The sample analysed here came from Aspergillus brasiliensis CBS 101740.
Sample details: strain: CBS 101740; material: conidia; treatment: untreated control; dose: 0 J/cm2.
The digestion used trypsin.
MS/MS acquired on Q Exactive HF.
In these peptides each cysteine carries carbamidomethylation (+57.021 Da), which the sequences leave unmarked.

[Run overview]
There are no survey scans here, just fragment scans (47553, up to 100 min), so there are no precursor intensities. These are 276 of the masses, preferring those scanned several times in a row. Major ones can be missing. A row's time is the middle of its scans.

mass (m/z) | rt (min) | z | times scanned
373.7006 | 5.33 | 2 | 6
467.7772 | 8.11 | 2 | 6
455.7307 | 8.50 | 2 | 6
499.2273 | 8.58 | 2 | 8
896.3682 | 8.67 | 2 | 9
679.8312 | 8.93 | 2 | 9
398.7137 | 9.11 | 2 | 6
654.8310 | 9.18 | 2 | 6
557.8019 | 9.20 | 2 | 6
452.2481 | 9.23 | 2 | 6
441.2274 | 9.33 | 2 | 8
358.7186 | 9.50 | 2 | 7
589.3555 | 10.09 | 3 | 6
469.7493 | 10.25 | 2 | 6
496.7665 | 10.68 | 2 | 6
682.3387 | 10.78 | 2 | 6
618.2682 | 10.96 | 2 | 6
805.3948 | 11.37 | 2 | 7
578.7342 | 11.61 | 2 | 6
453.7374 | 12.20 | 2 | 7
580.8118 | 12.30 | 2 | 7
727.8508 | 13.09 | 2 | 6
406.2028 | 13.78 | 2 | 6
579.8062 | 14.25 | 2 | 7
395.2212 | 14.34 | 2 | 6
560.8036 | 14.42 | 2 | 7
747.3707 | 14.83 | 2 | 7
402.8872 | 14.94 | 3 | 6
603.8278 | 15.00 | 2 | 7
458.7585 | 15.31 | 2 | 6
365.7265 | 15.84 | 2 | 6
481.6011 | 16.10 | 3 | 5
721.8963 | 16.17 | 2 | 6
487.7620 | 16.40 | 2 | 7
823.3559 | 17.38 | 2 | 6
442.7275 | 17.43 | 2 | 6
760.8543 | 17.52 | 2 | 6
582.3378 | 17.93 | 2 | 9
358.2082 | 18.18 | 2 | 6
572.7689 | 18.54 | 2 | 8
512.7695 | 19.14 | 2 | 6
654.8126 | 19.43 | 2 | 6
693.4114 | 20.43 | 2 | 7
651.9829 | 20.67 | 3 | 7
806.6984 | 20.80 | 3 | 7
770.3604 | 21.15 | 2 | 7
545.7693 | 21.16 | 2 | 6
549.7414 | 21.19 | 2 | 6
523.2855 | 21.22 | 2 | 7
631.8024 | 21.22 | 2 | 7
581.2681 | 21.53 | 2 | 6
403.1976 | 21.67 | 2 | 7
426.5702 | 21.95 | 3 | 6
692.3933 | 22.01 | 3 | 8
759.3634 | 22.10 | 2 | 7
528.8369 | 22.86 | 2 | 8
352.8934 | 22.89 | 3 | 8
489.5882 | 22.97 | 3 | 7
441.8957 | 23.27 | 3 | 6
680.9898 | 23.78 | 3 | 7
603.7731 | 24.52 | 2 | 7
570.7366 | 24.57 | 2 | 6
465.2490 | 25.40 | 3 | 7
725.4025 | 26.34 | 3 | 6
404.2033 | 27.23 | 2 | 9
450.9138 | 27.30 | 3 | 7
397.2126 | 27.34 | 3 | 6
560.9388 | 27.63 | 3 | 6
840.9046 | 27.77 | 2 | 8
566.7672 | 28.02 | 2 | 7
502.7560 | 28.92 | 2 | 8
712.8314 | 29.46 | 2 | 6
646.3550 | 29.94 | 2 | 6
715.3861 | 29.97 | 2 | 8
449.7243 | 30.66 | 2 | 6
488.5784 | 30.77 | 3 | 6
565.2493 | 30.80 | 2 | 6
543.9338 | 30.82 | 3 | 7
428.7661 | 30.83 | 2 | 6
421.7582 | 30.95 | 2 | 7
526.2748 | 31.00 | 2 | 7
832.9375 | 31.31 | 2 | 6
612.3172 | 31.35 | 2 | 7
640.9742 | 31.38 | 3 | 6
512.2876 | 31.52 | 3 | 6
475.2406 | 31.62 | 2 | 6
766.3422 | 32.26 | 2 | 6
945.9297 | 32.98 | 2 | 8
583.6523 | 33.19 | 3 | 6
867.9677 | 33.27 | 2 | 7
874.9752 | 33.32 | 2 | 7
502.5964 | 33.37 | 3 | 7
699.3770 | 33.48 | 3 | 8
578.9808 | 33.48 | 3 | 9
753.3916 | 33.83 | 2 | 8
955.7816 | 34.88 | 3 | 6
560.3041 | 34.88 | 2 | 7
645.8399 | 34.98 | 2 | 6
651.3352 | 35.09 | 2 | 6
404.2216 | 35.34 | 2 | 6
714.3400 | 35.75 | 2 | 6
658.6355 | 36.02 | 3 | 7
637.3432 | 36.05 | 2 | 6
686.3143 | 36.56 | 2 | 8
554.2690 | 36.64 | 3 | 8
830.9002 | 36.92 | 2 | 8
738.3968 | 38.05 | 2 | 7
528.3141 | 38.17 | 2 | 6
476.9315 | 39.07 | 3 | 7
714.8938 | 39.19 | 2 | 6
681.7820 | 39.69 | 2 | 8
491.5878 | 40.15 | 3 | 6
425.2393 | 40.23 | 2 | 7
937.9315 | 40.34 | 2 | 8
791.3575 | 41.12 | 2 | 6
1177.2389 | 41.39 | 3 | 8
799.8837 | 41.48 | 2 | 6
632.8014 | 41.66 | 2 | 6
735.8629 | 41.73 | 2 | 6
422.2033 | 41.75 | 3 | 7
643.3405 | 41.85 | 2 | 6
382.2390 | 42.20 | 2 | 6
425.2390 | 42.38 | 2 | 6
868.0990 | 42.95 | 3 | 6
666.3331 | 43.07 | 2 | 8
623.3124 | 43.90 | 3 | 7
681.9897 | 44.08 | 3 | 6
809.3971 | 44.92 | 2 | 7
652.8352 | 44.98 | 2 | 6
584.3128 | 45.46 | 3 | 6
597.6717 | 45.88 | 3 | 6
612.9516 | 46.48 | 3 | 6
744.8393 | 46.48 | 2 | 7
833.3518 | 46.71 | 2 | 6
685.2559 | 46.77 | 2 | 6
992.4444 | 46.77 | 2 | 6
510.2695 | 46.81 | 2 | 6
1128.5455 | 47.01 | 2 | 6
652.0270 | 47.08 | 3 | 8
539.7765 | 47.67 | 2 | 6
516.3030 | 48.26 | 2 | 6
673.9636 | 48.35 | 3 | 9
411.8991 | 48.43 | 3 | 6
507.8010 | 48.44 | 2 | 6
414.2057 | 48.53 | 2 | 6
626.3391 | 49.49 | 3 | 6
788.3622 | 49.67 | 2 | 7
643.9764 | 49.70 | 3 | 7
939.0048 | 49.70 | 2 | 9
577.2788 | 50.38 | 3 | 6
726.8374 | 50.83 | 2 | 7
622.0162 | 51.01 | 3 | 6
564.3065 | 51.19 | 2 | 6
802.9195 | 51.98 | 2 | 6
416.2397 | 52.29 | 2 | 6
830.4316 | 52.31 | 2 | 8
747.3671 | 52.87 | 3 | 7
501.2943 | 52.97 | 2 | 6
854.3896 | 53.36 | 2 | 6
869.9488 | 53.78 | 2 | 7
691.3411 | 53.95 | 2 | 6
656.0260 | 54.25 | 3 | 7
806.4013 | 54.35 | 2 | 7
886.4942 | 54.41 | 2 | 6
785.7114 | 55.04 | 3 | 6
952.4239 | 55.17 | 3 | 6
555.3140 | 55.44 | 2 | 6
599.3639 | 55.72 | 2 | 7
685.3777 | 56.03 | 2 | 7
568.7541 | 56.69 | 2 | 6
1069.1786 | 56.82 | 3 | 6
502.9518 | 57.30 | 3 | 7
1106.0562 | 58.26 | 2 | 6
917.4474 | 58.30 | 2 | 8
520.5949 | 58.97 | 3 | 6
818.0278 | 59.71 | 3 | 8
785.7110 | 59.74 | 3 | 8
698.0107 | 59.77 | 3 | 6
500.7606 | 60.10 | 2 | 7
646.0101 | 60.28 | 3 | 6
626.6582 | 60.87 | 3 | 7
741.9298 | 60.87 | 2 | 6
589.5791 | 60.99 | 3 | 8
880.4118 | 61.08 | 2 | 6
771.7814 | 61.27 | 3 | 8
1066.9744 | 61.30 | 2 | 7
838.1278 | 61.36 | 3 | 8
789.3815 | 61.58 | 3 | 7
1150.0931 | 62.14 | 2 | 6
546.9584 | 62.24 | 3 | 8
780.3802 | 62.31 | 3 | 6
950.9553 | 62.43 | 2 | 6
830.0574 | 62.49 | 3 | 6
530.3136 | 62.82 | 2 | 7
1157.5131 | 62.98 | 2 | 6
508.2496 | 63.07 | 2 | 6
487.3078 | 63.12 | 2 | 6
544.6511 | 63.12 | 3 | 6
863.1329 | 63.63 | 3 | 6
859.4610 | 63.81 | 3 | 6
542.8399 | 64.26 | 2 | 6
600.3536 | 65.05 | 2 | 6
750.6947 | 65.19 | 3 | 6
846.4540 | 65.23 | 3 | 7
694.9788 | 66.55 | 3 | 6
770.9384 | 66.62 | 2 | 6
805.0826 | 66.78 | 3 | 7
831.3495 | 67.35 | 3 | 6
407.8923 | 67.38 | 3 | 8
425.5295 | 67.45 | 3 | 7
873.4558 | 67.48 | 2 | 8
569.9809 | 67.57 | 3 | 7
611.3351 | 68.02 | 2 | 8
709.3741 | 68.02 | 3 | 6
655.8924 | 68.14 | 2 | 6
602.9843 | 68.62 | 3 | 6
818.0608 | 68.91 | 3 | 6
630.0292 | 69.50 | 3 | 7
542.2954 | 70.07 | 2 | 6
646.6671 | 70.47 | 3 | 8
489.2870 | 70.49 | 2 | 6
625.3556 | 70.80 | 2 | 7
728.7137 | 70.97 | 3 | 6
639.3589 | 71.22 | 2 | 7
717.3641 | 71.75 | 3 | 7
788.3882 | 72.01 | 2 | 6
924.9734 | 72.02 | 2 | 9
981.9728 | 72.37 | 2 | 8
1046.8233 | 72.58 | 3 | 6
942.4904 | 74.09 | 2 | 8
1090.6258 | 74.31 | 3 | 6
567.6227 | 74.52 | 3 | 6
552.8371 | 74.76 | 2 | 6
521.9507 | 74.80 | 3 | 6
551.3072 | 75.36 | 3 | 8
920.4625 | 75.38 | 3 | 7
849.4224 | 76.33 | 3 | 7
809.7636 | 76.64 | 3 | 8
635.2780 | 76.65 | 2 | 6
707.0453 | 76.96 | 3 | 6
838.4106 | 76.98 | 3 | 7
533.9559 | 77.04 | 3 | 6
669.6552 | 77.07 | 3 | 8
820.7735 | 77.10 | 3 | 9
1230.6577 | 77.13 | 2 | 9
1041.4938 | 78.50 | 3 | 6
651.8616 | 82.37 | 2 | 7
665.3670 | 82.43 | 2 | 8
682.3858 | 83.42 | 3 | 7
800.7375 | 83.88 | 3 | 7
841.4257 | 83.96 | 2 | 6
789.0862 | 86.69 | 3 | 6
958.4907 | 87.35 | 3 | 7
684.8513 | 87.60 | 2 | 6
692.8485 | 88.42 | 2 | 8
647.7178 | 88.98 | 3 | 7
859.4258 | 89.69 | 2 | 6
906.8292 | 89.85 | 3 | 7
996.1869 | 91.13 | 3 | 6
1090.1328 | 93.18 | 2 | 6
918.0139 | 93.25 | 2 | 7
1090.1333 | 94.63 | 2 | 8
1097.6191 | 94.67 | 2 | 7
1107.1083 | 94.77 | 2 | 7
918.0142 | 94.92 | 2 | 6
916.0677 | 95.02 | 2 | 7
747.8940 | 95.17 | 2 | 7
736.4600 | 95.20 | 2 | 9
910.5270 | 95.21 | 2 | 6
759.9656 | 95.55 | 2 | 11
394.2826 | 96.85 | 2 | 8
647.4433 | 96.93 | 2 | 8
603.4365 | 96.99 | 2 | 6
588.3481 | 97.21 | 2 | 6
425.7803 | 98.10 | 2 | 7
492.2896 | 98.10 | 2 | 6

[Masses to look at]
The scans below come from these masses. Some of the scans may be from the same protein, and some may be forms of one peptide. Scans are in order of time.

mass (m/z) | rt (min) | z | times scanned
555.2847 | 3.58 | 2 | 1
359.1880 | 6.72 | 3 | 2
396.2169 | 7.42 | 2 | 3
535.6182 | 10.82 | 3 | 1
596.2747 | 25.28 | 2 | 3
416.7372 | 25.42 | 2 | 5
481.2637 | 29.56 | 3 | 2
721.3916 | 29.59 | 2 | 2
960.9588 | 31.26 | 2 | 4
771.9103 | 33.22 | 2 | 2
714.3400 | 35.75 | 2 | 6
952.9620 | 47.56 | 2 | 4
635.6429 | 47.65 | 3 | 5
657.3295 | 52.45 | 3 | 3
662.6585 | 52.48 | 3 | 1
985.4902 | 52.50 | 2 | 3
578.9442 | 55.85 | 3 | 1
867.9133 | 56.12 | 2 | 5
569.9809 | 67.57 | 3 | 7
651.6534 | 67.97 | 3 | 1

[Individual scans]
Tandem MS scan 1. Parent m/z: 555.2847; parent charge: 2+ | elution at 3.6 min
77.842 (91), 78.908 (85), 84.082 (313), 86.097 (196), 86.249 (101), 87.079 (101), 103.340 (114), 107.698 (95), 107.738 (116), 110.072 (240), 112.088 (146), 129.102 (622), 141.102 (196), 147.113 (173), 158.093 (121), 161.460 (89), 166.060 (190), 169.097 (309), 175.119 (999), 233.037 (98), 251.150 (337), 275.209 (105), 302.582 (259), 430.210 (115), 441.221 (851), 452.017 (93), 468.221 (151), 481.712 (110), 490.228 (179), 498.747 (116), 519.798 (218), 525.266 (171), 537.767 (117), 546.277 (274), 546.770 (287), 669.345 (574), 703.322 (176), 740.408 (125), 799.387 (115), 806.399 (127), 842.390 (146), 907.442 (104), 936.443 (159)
Peptide call: IHRFDHER (99%)
Peaks accounted for:
77.842 91 none
78.908 85 none
84.082 313 none
86.097 196 imm L/I
86.249 101 none
87.079 101 none
103.340 114 none
107.698 95 none
107.738 116 none
110.072 240 imm H
112.088 146 imm R-NH3
129.102 622 none
141.102 196 none
147.113 173 none
158.093 121 y1-NH3
161.460 89 none
166.060 190 none
169.097 309 none
175.119 999 y1
233.037 98 none
251.150 337 b2
275.209 105 none
302.582 259 none
430.210 115 y6++
441.221 851 y3
452.017 93 none
468.221 151 b7++
481.712 110 none
490.228 179 y7-NH3++
498.747 116 y7++
519.798 218 none
525.266 171 none
537.767 117 none
546.277 274 precursor-H2O++
546.770 287 precursor-NH3++
669.345 574 b5
703.322 176 y5
740.408 125 none
799.387 115 none
806.399 127 b6
842.390 146 y6-NH3
907.442 104 none
936.443 159 none

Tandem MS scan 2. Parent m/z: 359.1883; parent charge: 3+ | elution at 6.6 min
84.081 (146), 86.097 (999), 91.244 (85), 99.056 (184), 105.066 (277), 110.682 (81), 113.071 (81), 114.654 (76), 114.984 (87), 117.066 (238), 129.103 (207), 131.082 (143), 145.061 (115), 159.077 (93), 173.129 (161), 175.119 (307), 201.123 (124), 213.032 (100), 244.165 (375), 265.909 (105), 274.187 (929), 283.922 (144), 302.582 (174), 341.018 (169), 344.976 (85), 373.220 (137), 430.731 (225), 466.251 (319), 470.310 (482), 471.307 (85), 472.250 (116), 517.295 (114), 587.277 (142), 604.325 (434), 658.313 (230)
Peptide call: GSADTVRDVR (99%)
Peaks accounted for:
84.081 146 none
86.097 999 none
91.244 85 none
99.056 184 none
105.066 277 none
110.682 81 none
113.071 81 none
114.654 76 none
114.984 87 none
117.066 238 a2
129.103 207 none
131.082 143 none
145.061 115 b2
159.077 93 none
173.129 161 none
175.119 307 y1
201.123 124 none
213.032 100 none
244.165 375 none
265.909 105 none
274.187 929 y2
283.922 144 none
302.582 174 none
341.018 169 none
344.976 85 none
373.220 137 y6++
430.731 225 y7++
466.251 319 y8++
470.310 482 none
471.307 85 none
472.250 116 int DTVR
517.295 114 none
587.277 142 none
604.325 434 none
658.313 230 none

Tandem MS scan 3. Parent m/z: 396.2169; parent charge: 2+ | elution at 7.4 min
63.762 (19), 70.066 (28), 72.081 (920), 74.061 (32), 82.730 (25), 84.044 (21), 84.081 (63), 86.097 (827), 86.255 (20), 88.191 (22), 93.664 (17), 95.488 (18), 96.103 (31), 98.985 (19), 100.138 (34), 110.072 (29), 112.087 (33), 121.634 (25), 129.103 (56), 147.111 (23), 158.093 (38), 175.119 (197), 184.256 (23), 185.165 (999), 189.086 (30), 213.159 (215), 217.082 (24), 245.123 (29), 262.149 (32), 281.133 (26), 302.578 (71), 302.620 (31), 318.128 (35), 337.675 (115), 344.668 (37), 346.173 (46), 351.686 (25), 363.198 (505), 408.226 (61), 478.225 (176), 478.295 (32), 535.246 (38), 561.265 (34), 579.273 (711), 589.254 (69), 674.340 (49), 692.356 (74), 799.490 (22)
Peptide call: VLTDTSR (99%)
Peaks accounted for:
63.762 19 none
70.066 28 none
72.081 920 imm V
74.061 32 imm T
82.730 25 none
84.044 21 none
84.081 63 none
86.097 827 imm L/I
86.255 20 none
88.191 22 none
93.664 17 none
95.488 18 none
96.103 31 none
98.985 19 none
100.138 34 none
110.072 29 none
112.087 33 imm R-NH3
121.634 25 none
129.103 56 none
147.111 23 none
158.093 38 y1-NH3
175.119 197 y1
184.256 23 none
185.165 999 a2
189.086 30 int TS
213.159 215 b2
217.082 24 int TD
245.123 29 y2-NH3
262.149 32 y2
281.133 26 y5-H2O++
302.578 71 none
302.620 31 none
318.128 35 int TDT
337.675 115 y6-H2O++
344.668 37 none
346.173 46 y3-NH3
351.686 25 none
363.198 505 y3
408.226 61 none
478.225 176 y4
478.295 32 none
535.246 38 none
561.265 34 y5-H2O
579.273 711 y5
589.254 69 none
674.340 49 y6-H2O
692.356 74 y6
799.490 22 none

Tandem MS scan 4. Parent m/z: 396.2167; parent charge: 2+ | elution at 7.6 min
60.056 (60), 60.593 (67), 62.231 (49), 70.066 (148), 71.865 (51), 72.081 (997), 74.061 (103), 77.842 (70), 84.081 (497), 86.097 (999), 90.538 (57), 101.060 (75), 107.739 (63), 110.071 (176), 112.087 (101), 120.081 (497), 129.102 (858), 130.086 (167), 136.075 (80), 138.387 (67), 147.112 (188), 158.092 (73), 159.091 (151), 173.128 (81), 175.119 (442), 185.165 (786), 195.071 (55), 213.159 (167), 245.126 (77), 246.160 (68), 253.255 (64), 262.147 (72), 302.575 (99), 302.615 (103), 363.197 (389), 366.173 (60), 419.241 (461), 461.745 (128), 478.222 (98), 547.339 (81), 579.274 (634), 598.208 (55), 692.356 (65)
Same precursor as scan 3 and at about the same time. Recurring here: scan 3's b2, y1, y2, y3, y4, y5 and y6.
Peptide call: VLTDTSR (99%)
Peaks accounted for:
60.056 60 none
60.593 67 none
62.231 49 none
70.066 148 none
71.865 51 none
72.081 997 imm V
74.061 103 imm T
77.842 70 none
84.081 497 none
86.097 999 imm L/I
90.538 57 none
101.060 75 none
107.739 63 none
110.071 176 none
112.087 101 imm R-NH3
120.081 497 none
129.102 858 none
130.086 167 none
136.075 80 none
138.387 67 none
147.112 188 none
158.092 73 y1-NH3
159.091 151 none
173.128 81 none
175.119 442 y1
185.165 786 a2
195.071 55 none
213.159 167 b2
245.126 77 y2-NH3
246.160 68 none
253.255 64 none
262.147 72 y2
302.575 99 none
302.615 103 none
363.197 389 y3
366.173 60 none
419.241 461 none
461.745 128 none
478.222 98 y4
547.339 81 none
579.274 634 y5
598.208 55 none
692.356 65 y6

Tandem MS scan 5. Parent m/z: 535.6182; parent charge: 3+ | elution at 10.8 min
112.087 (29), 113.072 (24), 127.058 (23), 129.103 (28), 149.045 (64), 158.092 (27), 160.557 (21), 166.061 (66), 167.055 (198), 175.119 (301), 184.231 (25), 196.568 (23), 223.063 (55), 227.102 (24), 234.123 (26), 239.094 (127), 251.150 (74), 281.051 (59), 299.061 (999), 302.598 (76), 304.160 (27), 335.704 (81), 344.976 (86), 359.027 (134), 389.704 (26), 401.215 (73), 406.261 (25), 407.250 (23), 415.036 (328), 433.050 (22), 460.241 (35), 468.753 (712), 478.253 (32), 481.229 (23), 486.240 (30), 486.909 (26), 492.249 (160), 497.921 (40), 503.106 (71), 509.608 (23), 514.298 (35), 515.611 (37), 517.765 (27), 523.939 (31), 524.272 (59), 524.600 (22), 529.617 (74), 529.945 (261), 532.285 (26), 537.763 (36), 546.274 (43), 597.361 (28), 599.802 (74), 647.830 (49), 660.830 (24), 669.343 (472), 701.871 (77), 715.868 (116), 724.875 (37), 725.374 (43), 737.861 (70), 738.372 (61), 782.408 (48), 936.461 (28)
Relative to scan 1, this peptide measures about 495.28 Da heavier. Recurring here: that scan's b2, b5 and y1. Shifted by that mass, divided by the ion's charge: scan 1's b7++ to 715.868 (b11++ here).
Peptide call: IHRFDHERIPER (99%)
Peaks accounted for:
112.087 29 imm R-NH3
113.072 24 none
127.058 23 none
129.103 28 none
149.045 64 none
158.092 27 y1-NH3
160.557 21 none
166.061 66 none
167.055 198 none
175.119 301 y1
184.231 25 none
196.568 23 none
223.063 55 none
227.102 24 int PE
234.123 26 none
239.094 127 none
251.150 74 b2
281.051 59 none
299.061 999 none
302.598 76 none
304.160 27 y2
335.704 81 y5++
344.976 86 none
359.027 134 none
389.704 26 none
401.215 73 y3
406.261 25 none
407.250 23 b3
415.036 328 none
433.050 22 none
460.241 35 y7-NH3++
468.753 712 y7++
478.253 32 none
481.229 23 none
486.240 30 none
486.909 26 none
492.249 160 none
497.921 40 y11+++
503.106 71 none
509.608 23 none
514.298 35 y4
515.611 37 none
517.765 27 none
523.939 31 none
524.272 59 none
524.600 22 none
529.617 74 precursor-H2O+++
529.945 261 precursor-NH3+++
532.285 26 none
537.763 36 b8-NH3++
546.274 43 b8++
597.361 28 none
599.802 74 y9++
647.830 49 none
660.830 24 none
669.343 472 b5
701.871 77 none
715.868 116 b11++
724.875 37 none
725.374 43 none
737.861 70 y11-NH3++
738.372 61 none
782.408 48 y6-NH3
936.461 28 none

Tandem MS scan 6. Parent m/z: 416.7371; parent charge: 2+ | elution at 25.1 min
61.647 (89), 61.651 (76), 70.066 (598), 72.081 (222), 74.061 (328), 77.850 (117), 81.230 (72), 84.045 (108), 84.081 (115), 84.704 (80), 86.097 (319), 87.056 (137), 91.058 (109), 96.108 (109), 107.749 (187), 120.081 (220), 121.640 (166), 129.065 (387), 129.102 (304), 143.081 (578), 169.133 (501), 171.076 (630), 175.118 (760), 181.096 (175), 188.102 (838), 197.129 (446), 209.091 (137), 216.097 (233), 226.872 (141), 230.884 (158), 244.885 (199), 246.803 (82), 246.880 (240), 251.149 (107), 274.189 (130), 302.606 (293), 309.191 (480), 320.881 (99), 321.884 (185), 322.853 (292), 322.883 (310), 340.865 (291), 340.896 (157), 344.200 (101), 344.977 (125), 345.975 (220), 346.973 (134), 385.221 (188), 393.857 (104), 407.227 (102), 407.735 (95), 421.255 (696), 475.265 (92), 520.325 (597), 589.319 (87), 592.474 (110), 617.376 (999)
Peptide call: NTPVFVR (98%)
Peaks accounted for:
61.647 89 none
61.651 76 none
70.066 598 imm P
72.081 222 imm V
74.061 328 imm T
77.850 117 none
81.230 72 none
84.045 108 none
84.081 115 none
84.704 80 none
86.097 319 none
87.056 137 a1
91.058 109 none
96.108 109 none
107.749 187 none
120.081 220 imm F
121.640 166 none
129.065 387 none
129.102 304 none
143.081 578 none
169.133 501 int PV-CO
171.076 630 none
175.118 760 y1
181.096 175 none
188.102 838 a2
197.129 446 int PV
209.091 137 none
216.097 233 b2
226.872 141 none
230.884 158 none
244.885 199 none
246.803 82 none
246.880 240 none
251.149 107 none
274.189 130 y2
302.606 293 none
309.191 480 y5++
320.881 99 none
321.884 185 none
322.853 292 none
322.883 310 none
340.865 291 none
340.896 157 none
344.200 101 none
344.977 125 none
345.975 220 none
346.973 134 none
385.221 188 none
393.857 104 none
407.227 102 none
407.735 95 precursor-H2O++
421.255 696 y3
475.265 92 none
520.325 597 y4
589.319 87 none
592.474 110 none
617.376 999 y5

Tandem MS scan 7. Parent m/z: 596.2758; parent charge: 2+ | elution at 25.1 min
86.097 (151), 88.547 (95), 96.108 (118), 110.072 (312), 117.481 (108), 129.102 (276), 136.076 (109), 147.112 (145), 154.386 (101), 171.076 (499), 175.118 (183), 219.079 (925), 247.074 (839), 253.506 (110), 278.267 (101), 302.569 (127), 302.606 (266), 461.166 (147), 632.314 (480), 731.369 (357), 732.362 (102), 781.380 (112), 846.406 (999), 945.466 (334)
Peptide call: DMVDVTNNQR (99%)
Peaks accounted for:
86.097 151 none
88.547 95 none
96.108 118 none
110.072 312 none
117.481 108 none
129.102 276 none
136.076 109 none
147.112 145 none
154.386 101 none
171.076 499 none
175.118 183 y1
219.079 925 a2
247.074 839 b2
253.506 110 none
278.267 101 none
302.569 127 none
302.606 266 none
461.166 147 b4
632.314 480 y5
731.369 357 y6
732.362 102 none
781.380 112 none
846.406 999 y7
945.466 334 y8

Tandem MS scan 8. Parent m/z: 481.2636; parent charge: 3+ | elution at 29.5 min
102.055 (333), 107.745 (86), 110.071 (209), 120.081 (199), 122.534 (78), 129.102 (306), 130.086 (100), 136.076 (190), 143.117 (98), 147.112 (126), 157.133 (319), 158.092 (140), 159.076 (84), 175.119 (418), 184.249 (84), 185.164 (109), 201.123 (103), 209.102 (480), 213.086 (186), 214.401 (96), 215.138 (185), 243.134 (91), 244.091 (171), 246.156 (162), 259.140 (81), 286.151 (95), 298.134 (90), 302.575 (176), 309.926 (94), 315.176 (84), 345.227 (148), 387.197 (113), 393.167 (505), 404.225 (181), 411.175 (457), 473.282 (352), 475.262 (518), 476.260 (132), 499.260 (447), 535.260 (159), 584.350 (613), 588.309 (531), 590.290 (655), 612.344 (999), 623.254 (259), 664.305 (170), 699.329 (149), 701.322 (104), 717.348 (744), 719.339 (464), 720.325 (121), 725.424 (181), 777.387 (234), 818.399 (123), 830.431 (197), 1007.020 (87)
Peptide call: RTGPSLLEDQVAR (99%)
Peaks accounted for:
102.055 333 imm E
107.745 86 none
110.071 209 none
120.081 199 none
122.534 78 none
129.102 306 none
130.086 100 none
136.076 190 none
143.117 98 none
147.112 126 none
157.133 319 none
158.092 140 b3++
159.076 84 none
175.119 418 y1
184.249 84 none
185.164 109 none
201.123 103 none
209.102 480 none
213.086 186 none
214.401 96 none
215.138 185 none
243.134 91 none
244.091 171 none
246.156 162 y2
259.140 81 none
286.151 95 none
298.134 90 none
302.575 176 none
309.926 94 none
315.176 84 b3
345.227 148 y3
387.197 113 none
393.167 505 none
404.225 181 none
411.175 457 none
473.282 352 y4
475.262 518 precursor-H2O+++
476.260 132 none
499.260 447 b5
535.260 159 none
584.350 613 a6
588.309 531 y5
590.290 655 none
612.344 999 b6
623.254 259 none
664.305 170 none
699.329 149 y6-H2O
701.322 104 none
717.348 744 y6
719.339 464 none
720.325 121 none
725.424 181 b7
777.387 234 none
818.399 123 none
830.431 197 y7
1007.020 87 none

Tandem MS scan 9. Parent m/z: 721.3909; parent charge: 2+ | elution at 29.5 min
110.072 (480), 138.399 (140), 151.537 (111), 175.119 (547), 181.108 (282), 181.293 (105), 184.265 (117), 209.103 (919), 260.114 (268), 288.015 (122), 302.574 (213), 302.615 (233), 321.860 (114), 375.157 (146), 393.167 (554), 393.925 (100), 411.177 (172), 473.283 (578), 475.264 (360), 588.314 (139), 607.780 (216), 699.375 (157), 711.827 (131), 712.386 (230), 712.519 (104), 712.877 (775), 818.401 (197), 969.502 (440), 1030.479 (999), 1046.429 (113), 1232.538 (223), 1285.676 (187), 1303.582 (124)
The same neutral mass as scan 8, at another charge and at about the same time. Shared peaks include that scan's y1, y4 and y5.
Peptide call: RTGPSLLEDQVAR (90%)
Peaks accounted for:
110.072 480 none
138.399 140 none
151.537 111 none
175.119 547 y1
181.108 282 none
181.293 105 none
184.265 117 none
209.103 919 none
260.114 268 none
288.015 122 none
302.574 213 none
302.615 233 none
321.860 114 none
375.157 146 none
393.167 554 none
393.925 100 none
411.177 172 none
473.283 578 y4
475.264 360 none
588.314 139 y5
607.780 216 none
699.375 157 none
711.827 131 none
712.386 230 precursor-H2O++
712.519 104 none
712.877 775 precursor-NH3++
818.401 197 none
969.502 440 b9
1030.479 999 none
1046.429 113 none
1232.538 223 none
1285.676 187 y12
1303.582 124 none

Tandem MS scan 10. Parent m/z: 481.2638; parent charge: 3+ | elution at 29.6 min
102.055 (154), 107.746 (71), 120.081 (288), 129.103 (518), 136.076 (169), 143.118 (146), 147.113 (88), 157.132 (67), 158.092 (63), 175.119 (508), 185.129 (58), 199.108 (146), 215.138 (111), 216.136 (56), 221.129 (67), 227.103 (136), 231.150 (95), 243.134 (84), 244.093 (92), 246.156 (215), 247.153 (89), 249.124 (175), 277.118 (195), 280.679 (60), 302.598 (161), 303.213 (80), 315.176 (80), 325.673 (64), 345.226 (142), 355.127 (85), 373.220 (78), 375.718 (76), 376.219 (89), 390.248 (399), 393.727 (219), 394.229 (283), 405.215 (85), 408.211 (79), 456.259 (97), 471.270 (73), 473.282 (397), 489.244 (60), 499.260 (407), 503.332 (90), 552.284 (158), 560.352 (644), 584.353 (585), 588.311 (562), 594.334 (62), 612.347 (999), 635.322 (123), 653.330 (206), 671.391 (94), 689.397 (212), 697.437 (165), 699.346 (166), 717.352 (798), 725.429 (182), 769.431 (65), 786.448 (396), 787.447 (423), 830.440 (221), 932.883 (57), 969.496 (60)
Same precursor as scan 8 and at about the same time. Shared peaks include scan 8's b7, y1, y2, y3, y4, y5, y6 and y7.
Peptide call: RTGPSLLEDQVAR (99%)
Peaks accounted for:
102.055 154 imm E
107.746 71 none
120.081 288 none
129.103 518 none
136.076 169 none
143.118 146 none
147.113 88 none
157.132 67 none
158.092 63 b3++
175.119 508 y1
185.129 58 none
199.108 146 none
215.138 111 none
216.136 56 none
221.129 67 none
227.103 136 none
231.150 95 none
243.134 84 none
244.093 92 none
246.156 215 y2
247.153 89 none
249.124 175 none
277.118 195 none
280.679 60 none
302.598 161 none
303.213 80 none
315.176 80 b3
325.673 64 none
345.226 142 y3
355.127 85 none
373.220 78 none
375.718 76 none
376.219 89 none
390.248 399 none
393.727 219 none
394.229 283 none
405.215 85 none
408.211 79 none
456.259 97 y4-NH3
471.270 73 a5
473.282 397 y4
489.244 60 none
499.260 407 b5
503.332 90 none
552.284 158 none
560.352 644 none
584.353 585 a6
588.311 562 y5
594.334 62 b6-H2O
612.347 999 b6
635.322 123 none
653.330 206 none
671.391 94 none
689.397 212 none
697.437 165 a7
699.346 166 y6-H2O
717.352 798 y6
725.429 182 b7
769.431 65 none
786.448 396 none
787.447 423 none
830.440 221 y7
932.883 57 none
969.496 60 b9
Probably co-isolated: KFEFTPEGISKR (3+), giving y2 303.213, y3 390.248, b3 405.215, y4 503.332, b4 552.284, y5 560.352, b5 653.330, y6 689.397, y7 786.448

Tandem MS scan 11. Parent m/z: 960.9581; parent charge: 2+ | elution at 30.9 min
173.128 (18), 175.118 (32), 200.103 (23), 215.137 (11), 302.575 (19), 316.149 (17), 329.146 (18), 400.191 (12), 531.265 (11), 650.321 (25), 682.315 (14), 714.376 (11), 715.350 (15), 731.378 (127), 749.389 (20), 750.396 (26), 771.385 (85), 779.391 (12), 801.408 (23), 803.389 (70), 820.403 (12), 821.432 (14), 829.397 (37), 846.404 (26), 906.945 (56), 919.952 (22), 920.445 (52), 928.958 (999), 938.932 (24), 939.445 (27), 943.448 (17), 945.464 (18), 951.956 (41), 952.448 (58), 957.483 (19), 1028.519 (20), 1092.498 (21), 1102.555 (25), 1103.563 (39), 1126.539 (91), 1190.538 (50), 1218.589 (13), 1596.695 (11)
Compared with scan 7, the neutral mass is about 729.36 Da heavier. Shared peaks include scan 7's y1, y6, y7 and y8. Shifted by that mass: scan 7's b4 to 1190.538 (b10 here).
Peptide call: TVDLERDM[+15.9949]VDVTNNQR (99%)
Peaks accounted for:
173.128 18 a2
175.118 32 y1
200.103 23 none
215.137 11 none
302.575 19 none
316.149 17 b3
329.146 18 none
400.191 12 y3-NH3
531.265 11 y4
650.321 25 y11-CH4SO++
682.315 14 y11++
714.376 11 b6
715.350 15 none
731.378 127 y6
749.389 20 none
750.396 26 none
771.385 85 y13-CH4SO++
779.391 12 none
801.408 23 a7
803.389 70 y13++
820.403 12 none
821.432 14 none
829.397 37 b7
846.404 26 y7
906.945 56 none
919.952 22 none
920.445 52 none
928.958 999 precursor-CH4SO++
938.932 24 none
939.445 27 none
943.448 17 none
945.464 18 y8
951.956 41 precursor-H2O++
952.448 58 precursor-NH3++
957.483 19 none
1028.519 20 none
1092.498 21 y9
1102.555 25 none
1103.563 39 none
1126.539 91 b10-CH4SO
1190.538 50 b10
1218.589 13 none
1596.695 11 none

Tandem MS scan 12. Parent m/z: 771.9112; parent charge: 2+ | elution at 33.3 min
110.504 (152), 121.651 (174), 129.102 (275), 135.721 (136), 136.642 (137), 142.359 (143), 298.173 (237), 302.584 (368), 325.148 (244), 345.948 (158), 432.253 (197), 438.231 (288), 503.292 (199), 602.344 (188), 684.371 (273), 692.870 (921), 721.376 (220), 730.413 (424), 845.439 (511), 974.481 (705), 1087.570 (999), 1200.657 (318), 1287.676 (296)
Peptide call: TGPSLLEDQVAREK (99%)
Peaks accounted for:
110.504 152 none
121.651 174 none
129.102 275 y1-H2O
135.721 136 none
136.642 137 none
142.359 143 none
298.173 237 int PSL
302.584 368 none
325.148 244 b4-H2O
345.948 158 none
432.253 197 y3
438.231 288 b5-H2O
503.292 199 y4
602.344 188 none
684.371 273 none
692.870 921 y12++
721.376 220 y13++
730.413 424 y6
845.439 511 y7
974.481 705 y8
1087.570 999 y9
1200.657 318 y10
1287.676 296 y11

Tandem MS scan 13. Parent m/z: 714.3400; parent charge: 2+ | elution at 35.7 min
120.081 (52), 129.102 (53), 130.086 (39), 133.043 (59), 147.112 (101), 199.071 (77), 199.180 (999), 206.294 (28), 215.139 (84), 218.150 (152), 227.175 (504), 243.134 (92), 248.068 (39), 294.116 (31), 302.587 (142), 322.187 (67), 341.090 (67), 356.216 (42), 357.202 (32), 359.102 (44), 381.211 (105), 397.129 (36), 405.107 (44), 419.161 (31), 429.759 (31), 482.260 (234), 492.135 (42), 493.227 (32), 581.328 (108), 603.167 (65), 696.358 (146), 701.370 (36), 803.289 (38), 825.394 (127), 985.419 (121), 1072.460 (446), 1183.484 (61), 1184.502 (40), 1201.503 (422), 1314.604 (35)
Peptide call: LLESCEDVTYAK (99%)
Peaks accounted for:
120.081 52 none
129.102 53 y1-H2O
130.086 39 y1-NH3
133.043 59 imm C(cam)
147.112 101 y1
199.071 77 none
199.180 999 a2
206.294 28 none
215.139 84 int LE-CO
218.150 152 y2
227.175 504 b2
243.134 92 int LE
248.068 39 int SC
294.116 31 none
302.587 142 none
322.187 67 none
341.090 67 none
356.216 42 b3
357.202 32 none
359.102 44 none
381.211 105 y3
397.129 36 none
405.107 44 int CED
419.161 31 none
429.759 31 none
482.260 234 y4
492.135 42 int SCED
493.227 32 y8++
581.328 108 y5
603.167 65 none
696.358 146 y6
701.370 36 none
803.289 38 none
825.394 127 y7
985.419 121 y8
1072.460 446 y9
1183.484 61 y10-H2O
1184.502 40 none
1201.503 422 y10
1314.604 35 y11

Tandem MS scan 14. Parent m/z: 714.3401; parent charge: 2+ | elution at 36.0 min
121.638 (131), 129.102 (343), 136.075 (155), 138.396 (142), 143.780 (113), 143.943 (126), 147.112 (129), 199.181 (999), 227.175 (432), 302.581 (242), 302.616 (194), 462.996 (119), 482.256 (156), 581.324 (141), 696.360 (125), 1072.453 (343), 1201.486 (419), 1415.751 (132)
The same precursor as scan 13 and at about the same time. Shared peaks include scan 13's b2, y1, y4, y5, y6, y9 and y10.
Peptide call: LLESCEDVTYAK (99%)
Peaks accounted for:
121.638 131 none
129.102 343 y1-H2O
136.075 155 imm Y
138.396 142 none
143.780 113 none
143.943 126 none
147.112 129 y1
199.181 999 a2
227.175 432 b2
302.581 242 none
302.616 194 none
462.996 119 none
482.256 156 y4
581.324 141 y5
696.360 125 y6
1072.453 343 y9
1201.486 419 y10
1415.751 132 none

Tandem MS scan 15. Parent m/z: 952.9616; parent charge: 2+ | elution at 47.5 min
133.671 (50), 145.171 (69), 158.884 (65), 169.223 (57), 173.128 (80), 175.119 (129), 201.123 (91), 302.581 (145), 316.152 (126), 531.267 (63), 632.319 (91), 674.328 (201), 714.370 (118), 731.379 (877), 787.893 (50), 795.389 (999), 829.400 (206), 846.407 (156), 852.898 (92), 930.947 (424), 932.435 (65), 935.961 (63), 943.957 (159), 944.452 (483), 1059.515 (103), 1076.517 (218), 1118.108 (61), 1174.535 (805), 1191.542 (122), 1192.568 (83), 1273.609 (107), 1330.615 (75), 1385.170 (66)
Relative to scan 11, the neutral mass is about 15.99 Da lighter. The peaks in common include scan 11's b3, b6, b7, y1, y4, y6 and y7. Moved by the same mass, divided by the ion's charge: that scan's b10 to 1174.535, y9 to 1076.517, y11++ to 674.328, y13++ to 795.389.
Peptide call: TVDLERDMVDVTNNQR (99%)
Peaks accounted for:
133.671 50 none
145.171 69 none
158.884 65 none
169.223 57 none
173.128 80 a2
175.119 129 y1
201.123 91 b2
302.581 145 none
316.152 126 b3
531.267 63 y4
632.319 91 y5
674.328 201 y11++
714.370 118 b6
731.379 877 y6
787.893 50 none
795.389 999 y13++
829.400 206 b7
846.407 156 y7
852.898 92 y14++
930.947 424 none
932.435 65 none
935.961 63 none
943.957 159 precursor-H2O++
944.452 483 precursor-NH3++
1059.515 103 b9
1076.517 218 y9
1118.108 61 none
1174.535 805 b10
1191.542 122 y10
1192.568 83 none
1273.609 107 b11
1330.615 75 y11-NH3
1385.170 66 none

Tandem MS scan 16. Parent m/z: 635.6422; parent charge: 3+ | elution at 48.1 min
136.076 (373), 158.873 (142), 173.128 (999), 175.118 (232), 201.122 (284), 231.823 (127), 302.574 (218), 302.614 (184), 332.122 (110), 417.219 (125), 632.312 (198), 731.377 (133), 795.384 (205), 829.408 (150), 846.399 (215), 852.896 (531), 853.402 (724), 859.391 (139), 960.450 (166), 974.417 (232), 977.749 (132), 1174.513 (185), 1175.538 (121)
Same neutral mass as scan 15, in a different charge state. Shared peaks include scan 15's b2, b7, y1, y5, y6, y7, y13++ and y14++.
Peptide call: TVDLERDMVDVTNNQR (99%)
Peaks accounted for:
136.076 373 none
158.873 142 none
173.128 999 a2
175.118 232 y1
201.122 284 b2
231.823 127 none
302.574 218 none
302.614 184 none
332.122 110 none
417.219 125 y3
632.312 198 y5
731.377 133 y6
795.384 205 y13++
829.408 150 b7
846.399 215 y7
852.896 531 y14++
853.402 724 y14++ iso1
859.391 139 none
960.450 166 b8
974.417 232 none
977.749 132 none
1174.513 185 y10-NH3
1175.538 121 none

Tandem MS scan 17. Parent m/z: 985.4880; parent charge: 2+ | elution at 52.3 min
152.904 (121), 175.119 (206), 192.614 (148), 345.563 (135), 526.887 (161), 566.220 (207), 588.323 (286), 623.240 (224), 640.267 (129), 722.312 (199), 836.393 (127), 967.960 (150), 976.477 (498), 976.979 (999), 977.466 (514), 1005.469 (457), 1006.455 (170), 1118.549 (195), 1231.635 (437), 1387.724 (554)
Peptide call: QTTDHGVLISNTDNWLR (90%)
Peaks accounted for:
152.904 121 none
175.119 206 y1
192.614 148 none
345.563 135 none
526.887 161 none
566.220 207 b5-NH3
588.323 286 y4
623.240 224 b6-NH3
640.267 129 b6
722.312 199 b7-NH3
836.393 127 none
967.960 150 none
976.477 498 precursor-H2O++
976.979 999 precursor-NH3++
977.466 514 none
1005.469 457 y8
1006.455 170 none
1118.549 195 y9
1231.635 437 y10
1387.724 554 y12

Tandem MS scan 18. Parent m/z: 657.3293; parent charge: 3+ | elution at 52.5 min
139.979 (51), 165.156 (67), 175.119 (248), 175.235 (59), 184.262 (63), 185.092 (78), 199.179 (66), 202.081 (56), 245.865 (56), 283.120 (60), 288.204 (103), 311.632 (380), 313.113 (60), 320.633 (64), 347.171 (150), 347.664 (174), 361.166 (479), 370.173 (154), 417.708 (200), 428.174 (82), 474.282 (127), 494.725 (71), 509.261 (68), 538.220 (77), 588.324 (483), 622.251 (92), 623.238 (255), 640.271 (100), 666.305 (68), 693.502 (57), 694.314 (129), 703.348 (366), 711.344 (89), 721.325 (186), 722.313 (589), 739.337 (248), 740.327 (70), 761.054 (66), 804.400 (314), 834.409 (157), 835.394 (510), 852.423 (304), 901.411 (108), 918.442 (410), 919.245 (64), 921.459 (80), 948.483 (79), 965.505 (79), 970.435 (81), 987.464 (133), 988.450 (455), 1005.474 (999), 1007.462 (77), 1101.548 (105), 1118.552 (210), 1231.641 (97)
The same neutral mass as scan 17, in a different charge state and at about the same time. Recurring here: that scan's b6, y1, y4, y8, y9 and y10.
Peptide call: QTTDHGVLISNTDNWLR (99%)
Peaks accounted for:
139.979 51 none
165.156 67 none
175.119 248 y1
175.235 59 none
184.262 63 none
185.092 78 none
199.179 66 none
202.081 56 int SN
245.865 56 none
283.120 60 b5-H2O++
288.204 103 y2
311.632 380 b6-H2O++
313.113 60 none
320.633 64 none
347.171 150 none
347.664 174 none
361.166 479 b7-H2O++
370.173 154 b7++
417.708 200 b8-H2O++
428.174 82 b4-H2O
474.282 127 y3
494.725 71 y8-NH3++
509.261 68 none
538.220 77 none
588.324 483 y4
622.251 92 b6-H2O
623.238 255 b6-NH3
640.271 100 b6
666.305 68 none
693.502 57 none
694.314 129 none
703.348 366 y5
711.344 89 a7
721.325 186 b7-H2O
722.313 589 b7-NH3
739.337 248 b7
740.327 70 none
761.054 66 none
804.400 314 y6
834.409 157 b8-H2O
835.394 510 b8-NH3
852.423 304 b8
901.411 108 y7-NH3
918.442 410 y7
919.245 64 none
921.459 80 y16++
948.483 79 b9-NH3
965.505 79 b9
970.435 81 none
987.464 133 y8-H2O
988.450 455 y8-NH3
1005.474 999 y8
1007.462 77 none
1101.548 105 none
1118.552 210 y9
1231.641 97 y10

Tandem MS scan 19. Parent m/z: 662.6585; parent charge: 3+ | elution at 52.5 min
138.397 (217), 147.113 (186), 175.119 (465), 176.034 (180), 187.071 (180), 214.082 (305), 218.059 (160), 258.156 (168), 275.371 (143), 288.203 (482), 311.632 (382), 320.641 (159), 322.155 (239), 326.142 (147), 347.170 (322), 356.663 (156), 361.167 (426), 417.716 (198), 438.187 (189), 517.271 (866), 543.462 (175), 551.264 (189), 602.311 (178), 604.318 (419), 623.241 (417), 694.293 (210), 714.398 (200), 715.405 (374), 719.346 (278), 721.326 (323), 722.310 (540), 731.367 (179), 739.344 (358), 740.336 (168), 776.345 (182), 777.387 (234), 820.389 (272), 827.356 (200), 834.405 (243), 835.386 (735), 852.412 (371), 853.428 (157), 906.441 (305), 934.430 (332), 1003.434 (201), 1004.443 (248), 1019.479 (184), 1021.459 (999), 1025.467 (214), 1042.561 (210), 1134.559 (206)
Against scan 18, this peptide measures about 15.99 Da heavier. Shared peaks include scan 18's b7, b8, y1 and y2. Moved by the same mass: that scan's y4 to 604.318, y5 to 719.346, y6 to 820.389, y7 to 934.430, y8 to 1021.459.
Peptide call: QTTDHGVLISNTDNW[+15.9949]LR (75%)
Peaks accounted for:
138.397 217 none
147.113 186 none
175.119 465 y1
176.034 180 none
187.071 180 none
214.082 305 none
218.059 160 none
258.156 168 none
275.371 143 none
288.203 482 y2
311.632 382 b6-H2O++
320.641 159 b6++
322.155 239 none
326.142 147 none
347.170 322 none
356.663 156 none
361.167 426 b7-H2O++
417.716 198 b8-H2O++
438.187 189 none
517.271 866 none
543.462 175 none
551.264 189 none
602.311 178 none
604.318 419 y4
623.241 417 b6-NH3
694.293 210 none
714.398 200 none
715.405 374 none
719.346 278 y5
721.326 323 b7-H2O
722.310 540 b7-NH3
731.367 179 none
739.344 358 b7
740.336 168 b14-NH3++
776.345 182 none
777.387 234 none
820.389 272 y6
827.356 200 none
834.405 243 b8-H2O
835.386 735 b8-NH3
852.412 371 b8
853.428 157 none
906.441 305 b16++
934.430 332 y7
1003.434 201 none
1004.443 248 y8-NH3
1019.479 184 none
1021.459 999 y8
1025.467 214 none
1042.561 210 none
1134.559 206 y9

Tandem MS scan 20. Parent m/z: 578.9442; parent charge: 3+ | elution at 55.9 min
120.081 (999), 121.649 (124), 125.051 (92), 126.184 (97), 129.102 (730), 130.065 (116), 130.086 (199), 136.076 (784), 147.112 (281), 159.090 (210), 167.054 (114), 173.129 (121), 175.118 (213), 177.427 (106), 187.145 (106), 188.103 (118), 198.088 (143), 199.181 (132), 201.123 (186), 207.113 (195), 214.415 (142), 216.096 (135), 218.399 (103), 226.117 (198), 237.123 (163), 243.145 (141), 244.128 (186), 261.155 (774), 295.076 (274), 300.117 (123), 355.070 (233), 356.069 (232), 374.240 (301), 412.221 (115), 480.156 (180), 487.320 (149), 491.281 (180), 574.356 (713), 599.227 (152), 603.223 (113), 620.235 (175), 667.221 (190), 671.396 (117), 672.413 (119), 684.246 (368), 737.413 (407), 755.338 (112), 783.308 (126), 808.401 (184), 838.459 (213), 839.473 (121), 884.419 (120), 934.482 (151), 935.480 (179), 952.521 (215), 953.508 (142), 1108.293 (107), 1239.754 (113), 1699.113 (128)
Peptide call: M[+15.9949]M[+15.9949]QGFGVNTYSLINK (99%)
Peaks accounted for:
120.081 999 imm F
121.649 124 none
125.051 92 none
126.184 97 none
129.102 730 y1-H2O
130.065 116 none
130.086 199 y1-NH3
136.076 784 imm Y
147.112 281 y1
159.090 210 none
167.054 114 none
173.129 121 int SL-CO
175.118 213 none
177.427 106 none
187.145 106 none
188.103 118 int NT-CO
198.088 143 int NT-H2O
199.181 132 none
201.123 186 int SL
207.113 195 none
214.415 142 none
216.096 135 int NT
218.399 103 none
226.117 198 none
237.123 163 none
243.145 141 y2-H2O
244.128 186 y2-NH3
261.155 774 y2
295.076 274 b2
300.117 123 none
355.070 233 none
356.069 232 none
374.240 301 y3
412.221 115 none
480.156 180 b4
487.320 149 y4
491.281 180 none
574.356 713 y5
599.227 152 none
603.223 113 none
620.235 175 none
667.221 190 b6-NH3
671.396 117 none
672.413 119 none
684.246 368 b6
737.413 407 y6
755.338 112 none
783.308 126 b7
808.401 184 none
838.459 213 y7
839.473 121 none
884.419 120 none
934.482 151 y8-H2O
935.480 179 y8-NH3
952.521 215 y8
953.508 142 none
1108.293 107 none
1239.754 113 none
1699.113 128 none

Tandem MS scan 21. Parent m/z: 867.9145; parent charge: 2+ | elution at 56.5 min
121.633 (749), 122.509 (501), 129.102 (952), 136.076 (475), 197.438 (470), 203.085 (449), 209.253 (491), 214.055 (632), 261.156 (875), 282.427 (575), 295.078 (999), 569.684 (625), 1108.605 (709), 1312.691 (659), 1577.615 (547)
Peptide call: M[+15.9949]M[+15.9949]QGFGVNTYSLINK (90%)
Peaks accounted for:
121.633 749 none
122.509 501 none
129.102 952 y1-H2O
136.076 475 imm Y
197.438 470 none
203.085 449 none
209.253 491 none
214.055 632 none
261.156 875 y2
282.427 575 none
295.078 999 b2
569.684 625 none
1108.605 709 y10
1312.691 659 y12
1577.615 547 none

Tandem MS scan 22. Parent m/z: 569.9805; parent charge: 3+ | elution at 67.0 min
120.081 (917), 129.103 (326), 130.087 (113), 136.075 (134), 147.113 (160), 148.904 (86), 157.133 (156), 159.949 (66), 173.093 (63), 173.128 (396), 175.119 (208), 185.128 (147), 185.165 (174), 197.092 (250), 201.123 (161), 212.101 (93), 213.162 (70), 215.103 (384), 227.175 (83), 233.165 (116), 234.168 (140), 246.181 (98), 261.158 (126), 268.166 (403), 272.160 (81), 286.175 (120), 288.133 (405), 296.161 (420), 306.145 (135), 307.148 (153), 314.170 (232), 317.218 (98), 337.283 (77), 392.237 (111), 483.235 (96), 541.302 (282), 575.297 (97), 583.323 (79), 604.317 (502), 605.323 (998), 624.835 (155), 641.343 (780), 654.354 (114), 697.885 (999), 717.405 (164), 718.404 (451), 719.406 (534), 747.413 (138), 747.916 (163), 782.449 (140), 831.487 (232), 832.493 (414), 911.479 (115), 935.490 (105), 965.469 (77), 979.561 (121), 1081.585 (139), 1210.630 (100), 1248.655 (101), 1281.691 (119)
Peptide call: [+42.0106]-ATVIAEGLEKAHEAVK (99%)
Peaks accounted for:
120.081 917 none
129.103 326 y1-H2O
130.087 113 y1-NH3
136.075 134 none
147.113 160 y1
148.904 86 none
157.133 156 none
159.949 66 none
173.093 63 none
173.128 396 none
175.119 208 none
185.128 147 none
185.165 174 none
197.092 250 b2-H2O
201.123 161 none
212.101 93 none
213.162 70 none
215.103 384 b2
227.175 83 none
233.165 116 none
234.168 140 none
246.181 98 y2
261.158 126 none
268.166 403 none
272.160 81 none
286.175 120 a3
288.133 405 none
296.161 420 b3-H2O
306.145 135 none
307.148 153 none
314.170 232 b3
317.218 98 y3
337.283 77 none
392.237 111 none
483.235 96 none
541.302 282 y10++
575.297 97 none
583.323 79 y5
604.317 502 none
605.323 998 none
624.835 155 none
641.343 780 y12++
654.354 114 y6
697.885 999 y13++
717.405 164 none
718.404 451 none
719.406 534 none
747.413 138 y14++
747.916 163 y14++ iso1
782.449 140 y7
831.487 232 none
832.493 414 none
911.479 115 y8
935.490 105 none
965.469 77 none
979.561 121 none
1081.585 139 y10
1210.630 100 y11
1248.655 101 none
1281.691 119 y12

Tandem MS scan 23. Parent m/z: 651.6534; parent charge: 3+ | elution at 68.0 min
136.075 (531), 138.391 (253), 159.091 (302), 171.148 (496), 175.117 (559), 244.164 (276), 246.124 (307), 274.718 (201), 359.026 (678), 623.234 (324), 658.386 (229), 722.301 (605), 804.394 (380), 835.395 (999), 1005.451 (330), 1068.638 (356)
Compared with scan 17, the neutral mass is about 17.02 Da lighter. The peaks in common include that scan's y1 and y8. Shifted by that mass: that scan's b6 to 623.234.
Peptide call: [-17.0265]-QTTDHGVLISNTDNWLR (90%)
Peaks accounted for:
136.075 531 none
138.391 253 none
159.091 302 imm W
171.148 496 none
175.117 559 y1
244.164 276 none
246.124 307 none
274.718 201 none
359.026 678 none
623.234 324 b6
658.386 229 none
722.301 605 b7
804.394 380 y6
835.395 999 b8
1005.451 330 y8
1068.638 356 none

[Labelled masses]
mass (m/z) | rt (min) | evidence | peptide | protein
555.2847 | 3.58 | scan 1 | IHRFDHER | Catalase (A0A1L9UD77)
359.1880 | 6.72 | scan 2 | GSADTVRDVR | Catalase (A0A1L9UD77)
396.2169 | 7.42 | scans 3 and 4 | VLTDTSR | Catalase (A0A1L9UD77)
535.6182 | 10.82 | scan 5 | IHRFDHERIPER | Catalase (A0A1L9UD77)
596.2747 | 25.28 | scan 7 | DMVDVTNNQR | Catalase (A0A1L9UD77)
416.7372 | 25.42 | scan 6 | NTPVFVR | Catalase (A0A1L9UD77)
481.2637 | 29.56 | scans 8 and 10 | RTGPSLLEDQVAR | Catalase (A0A1L9UD77)
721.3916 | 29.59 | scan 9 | RTGPSLLEDQVAR | Catalase (A0A1L9UD77)
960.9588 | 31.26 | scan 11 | TVDLERDM[+15.9949]VDVTNNQR | Catalase (A0A1L9UD77)
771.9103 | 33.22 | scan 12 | TGPSLLEDQVAREK | Catalase (A0A1L9UD77)
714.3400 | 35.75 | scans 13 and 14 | LLESCEDVTYAK | Catalase (A0A1L9UD77)
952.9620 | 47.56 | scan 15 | TVDLERDMVDVTNNQR | Catalase (A0A1L9UD77)
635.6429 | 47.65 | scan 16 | TVDLERDMVDVTNNQR | Catalase (A0A1L9UD77)
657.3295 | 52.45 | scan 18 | QTTDHGVLISNTDNWLR | Catalase (A0A1L9UD77)
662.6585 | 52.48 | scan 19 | QTTDHGVLISNTDNW[+15.9949]LR (uncertain) | Catalase (A0A1L9UD77), if the peptide is right
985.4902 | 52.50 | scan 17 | QTTDHGVLISNTDNWLR | Catalase (A0A1L9UD77)
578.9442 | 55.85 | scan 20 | M[+15.9949]M[+15.9949]QGFGVNTYSLINK | Catalase (A0A1L9UD77)
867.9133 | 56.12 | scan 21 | M[+15.9949]M[+15.9949]QGFGVNTYSLINK | Catalase (A0A1L9UD77)
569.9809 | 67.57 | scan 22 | [+42.0106]-ATVIAEGLEKAHEAVK | Catalase (A0A1L9UD77)
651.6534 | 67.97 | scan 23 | [-17.0265]-QTTDHGVLISNTDNWLR | Catalase (A0A1L9UD77)

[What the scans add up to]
- Scans 1, 2, 3, 4, 5, 6, 7, 8, 9, 10, 11, 12, 13, 14, 15, 16, 17, 18, 20, 21, 22 and 23: 13 peptides of Catalase (ASPBRDRAFT_130627, A0A1L9UD77). These scans cover residues 2-17, 26-58, 64-90, 105-130, 139-148 and 233-247 of its 748 residues. Scan 19 may belong here too.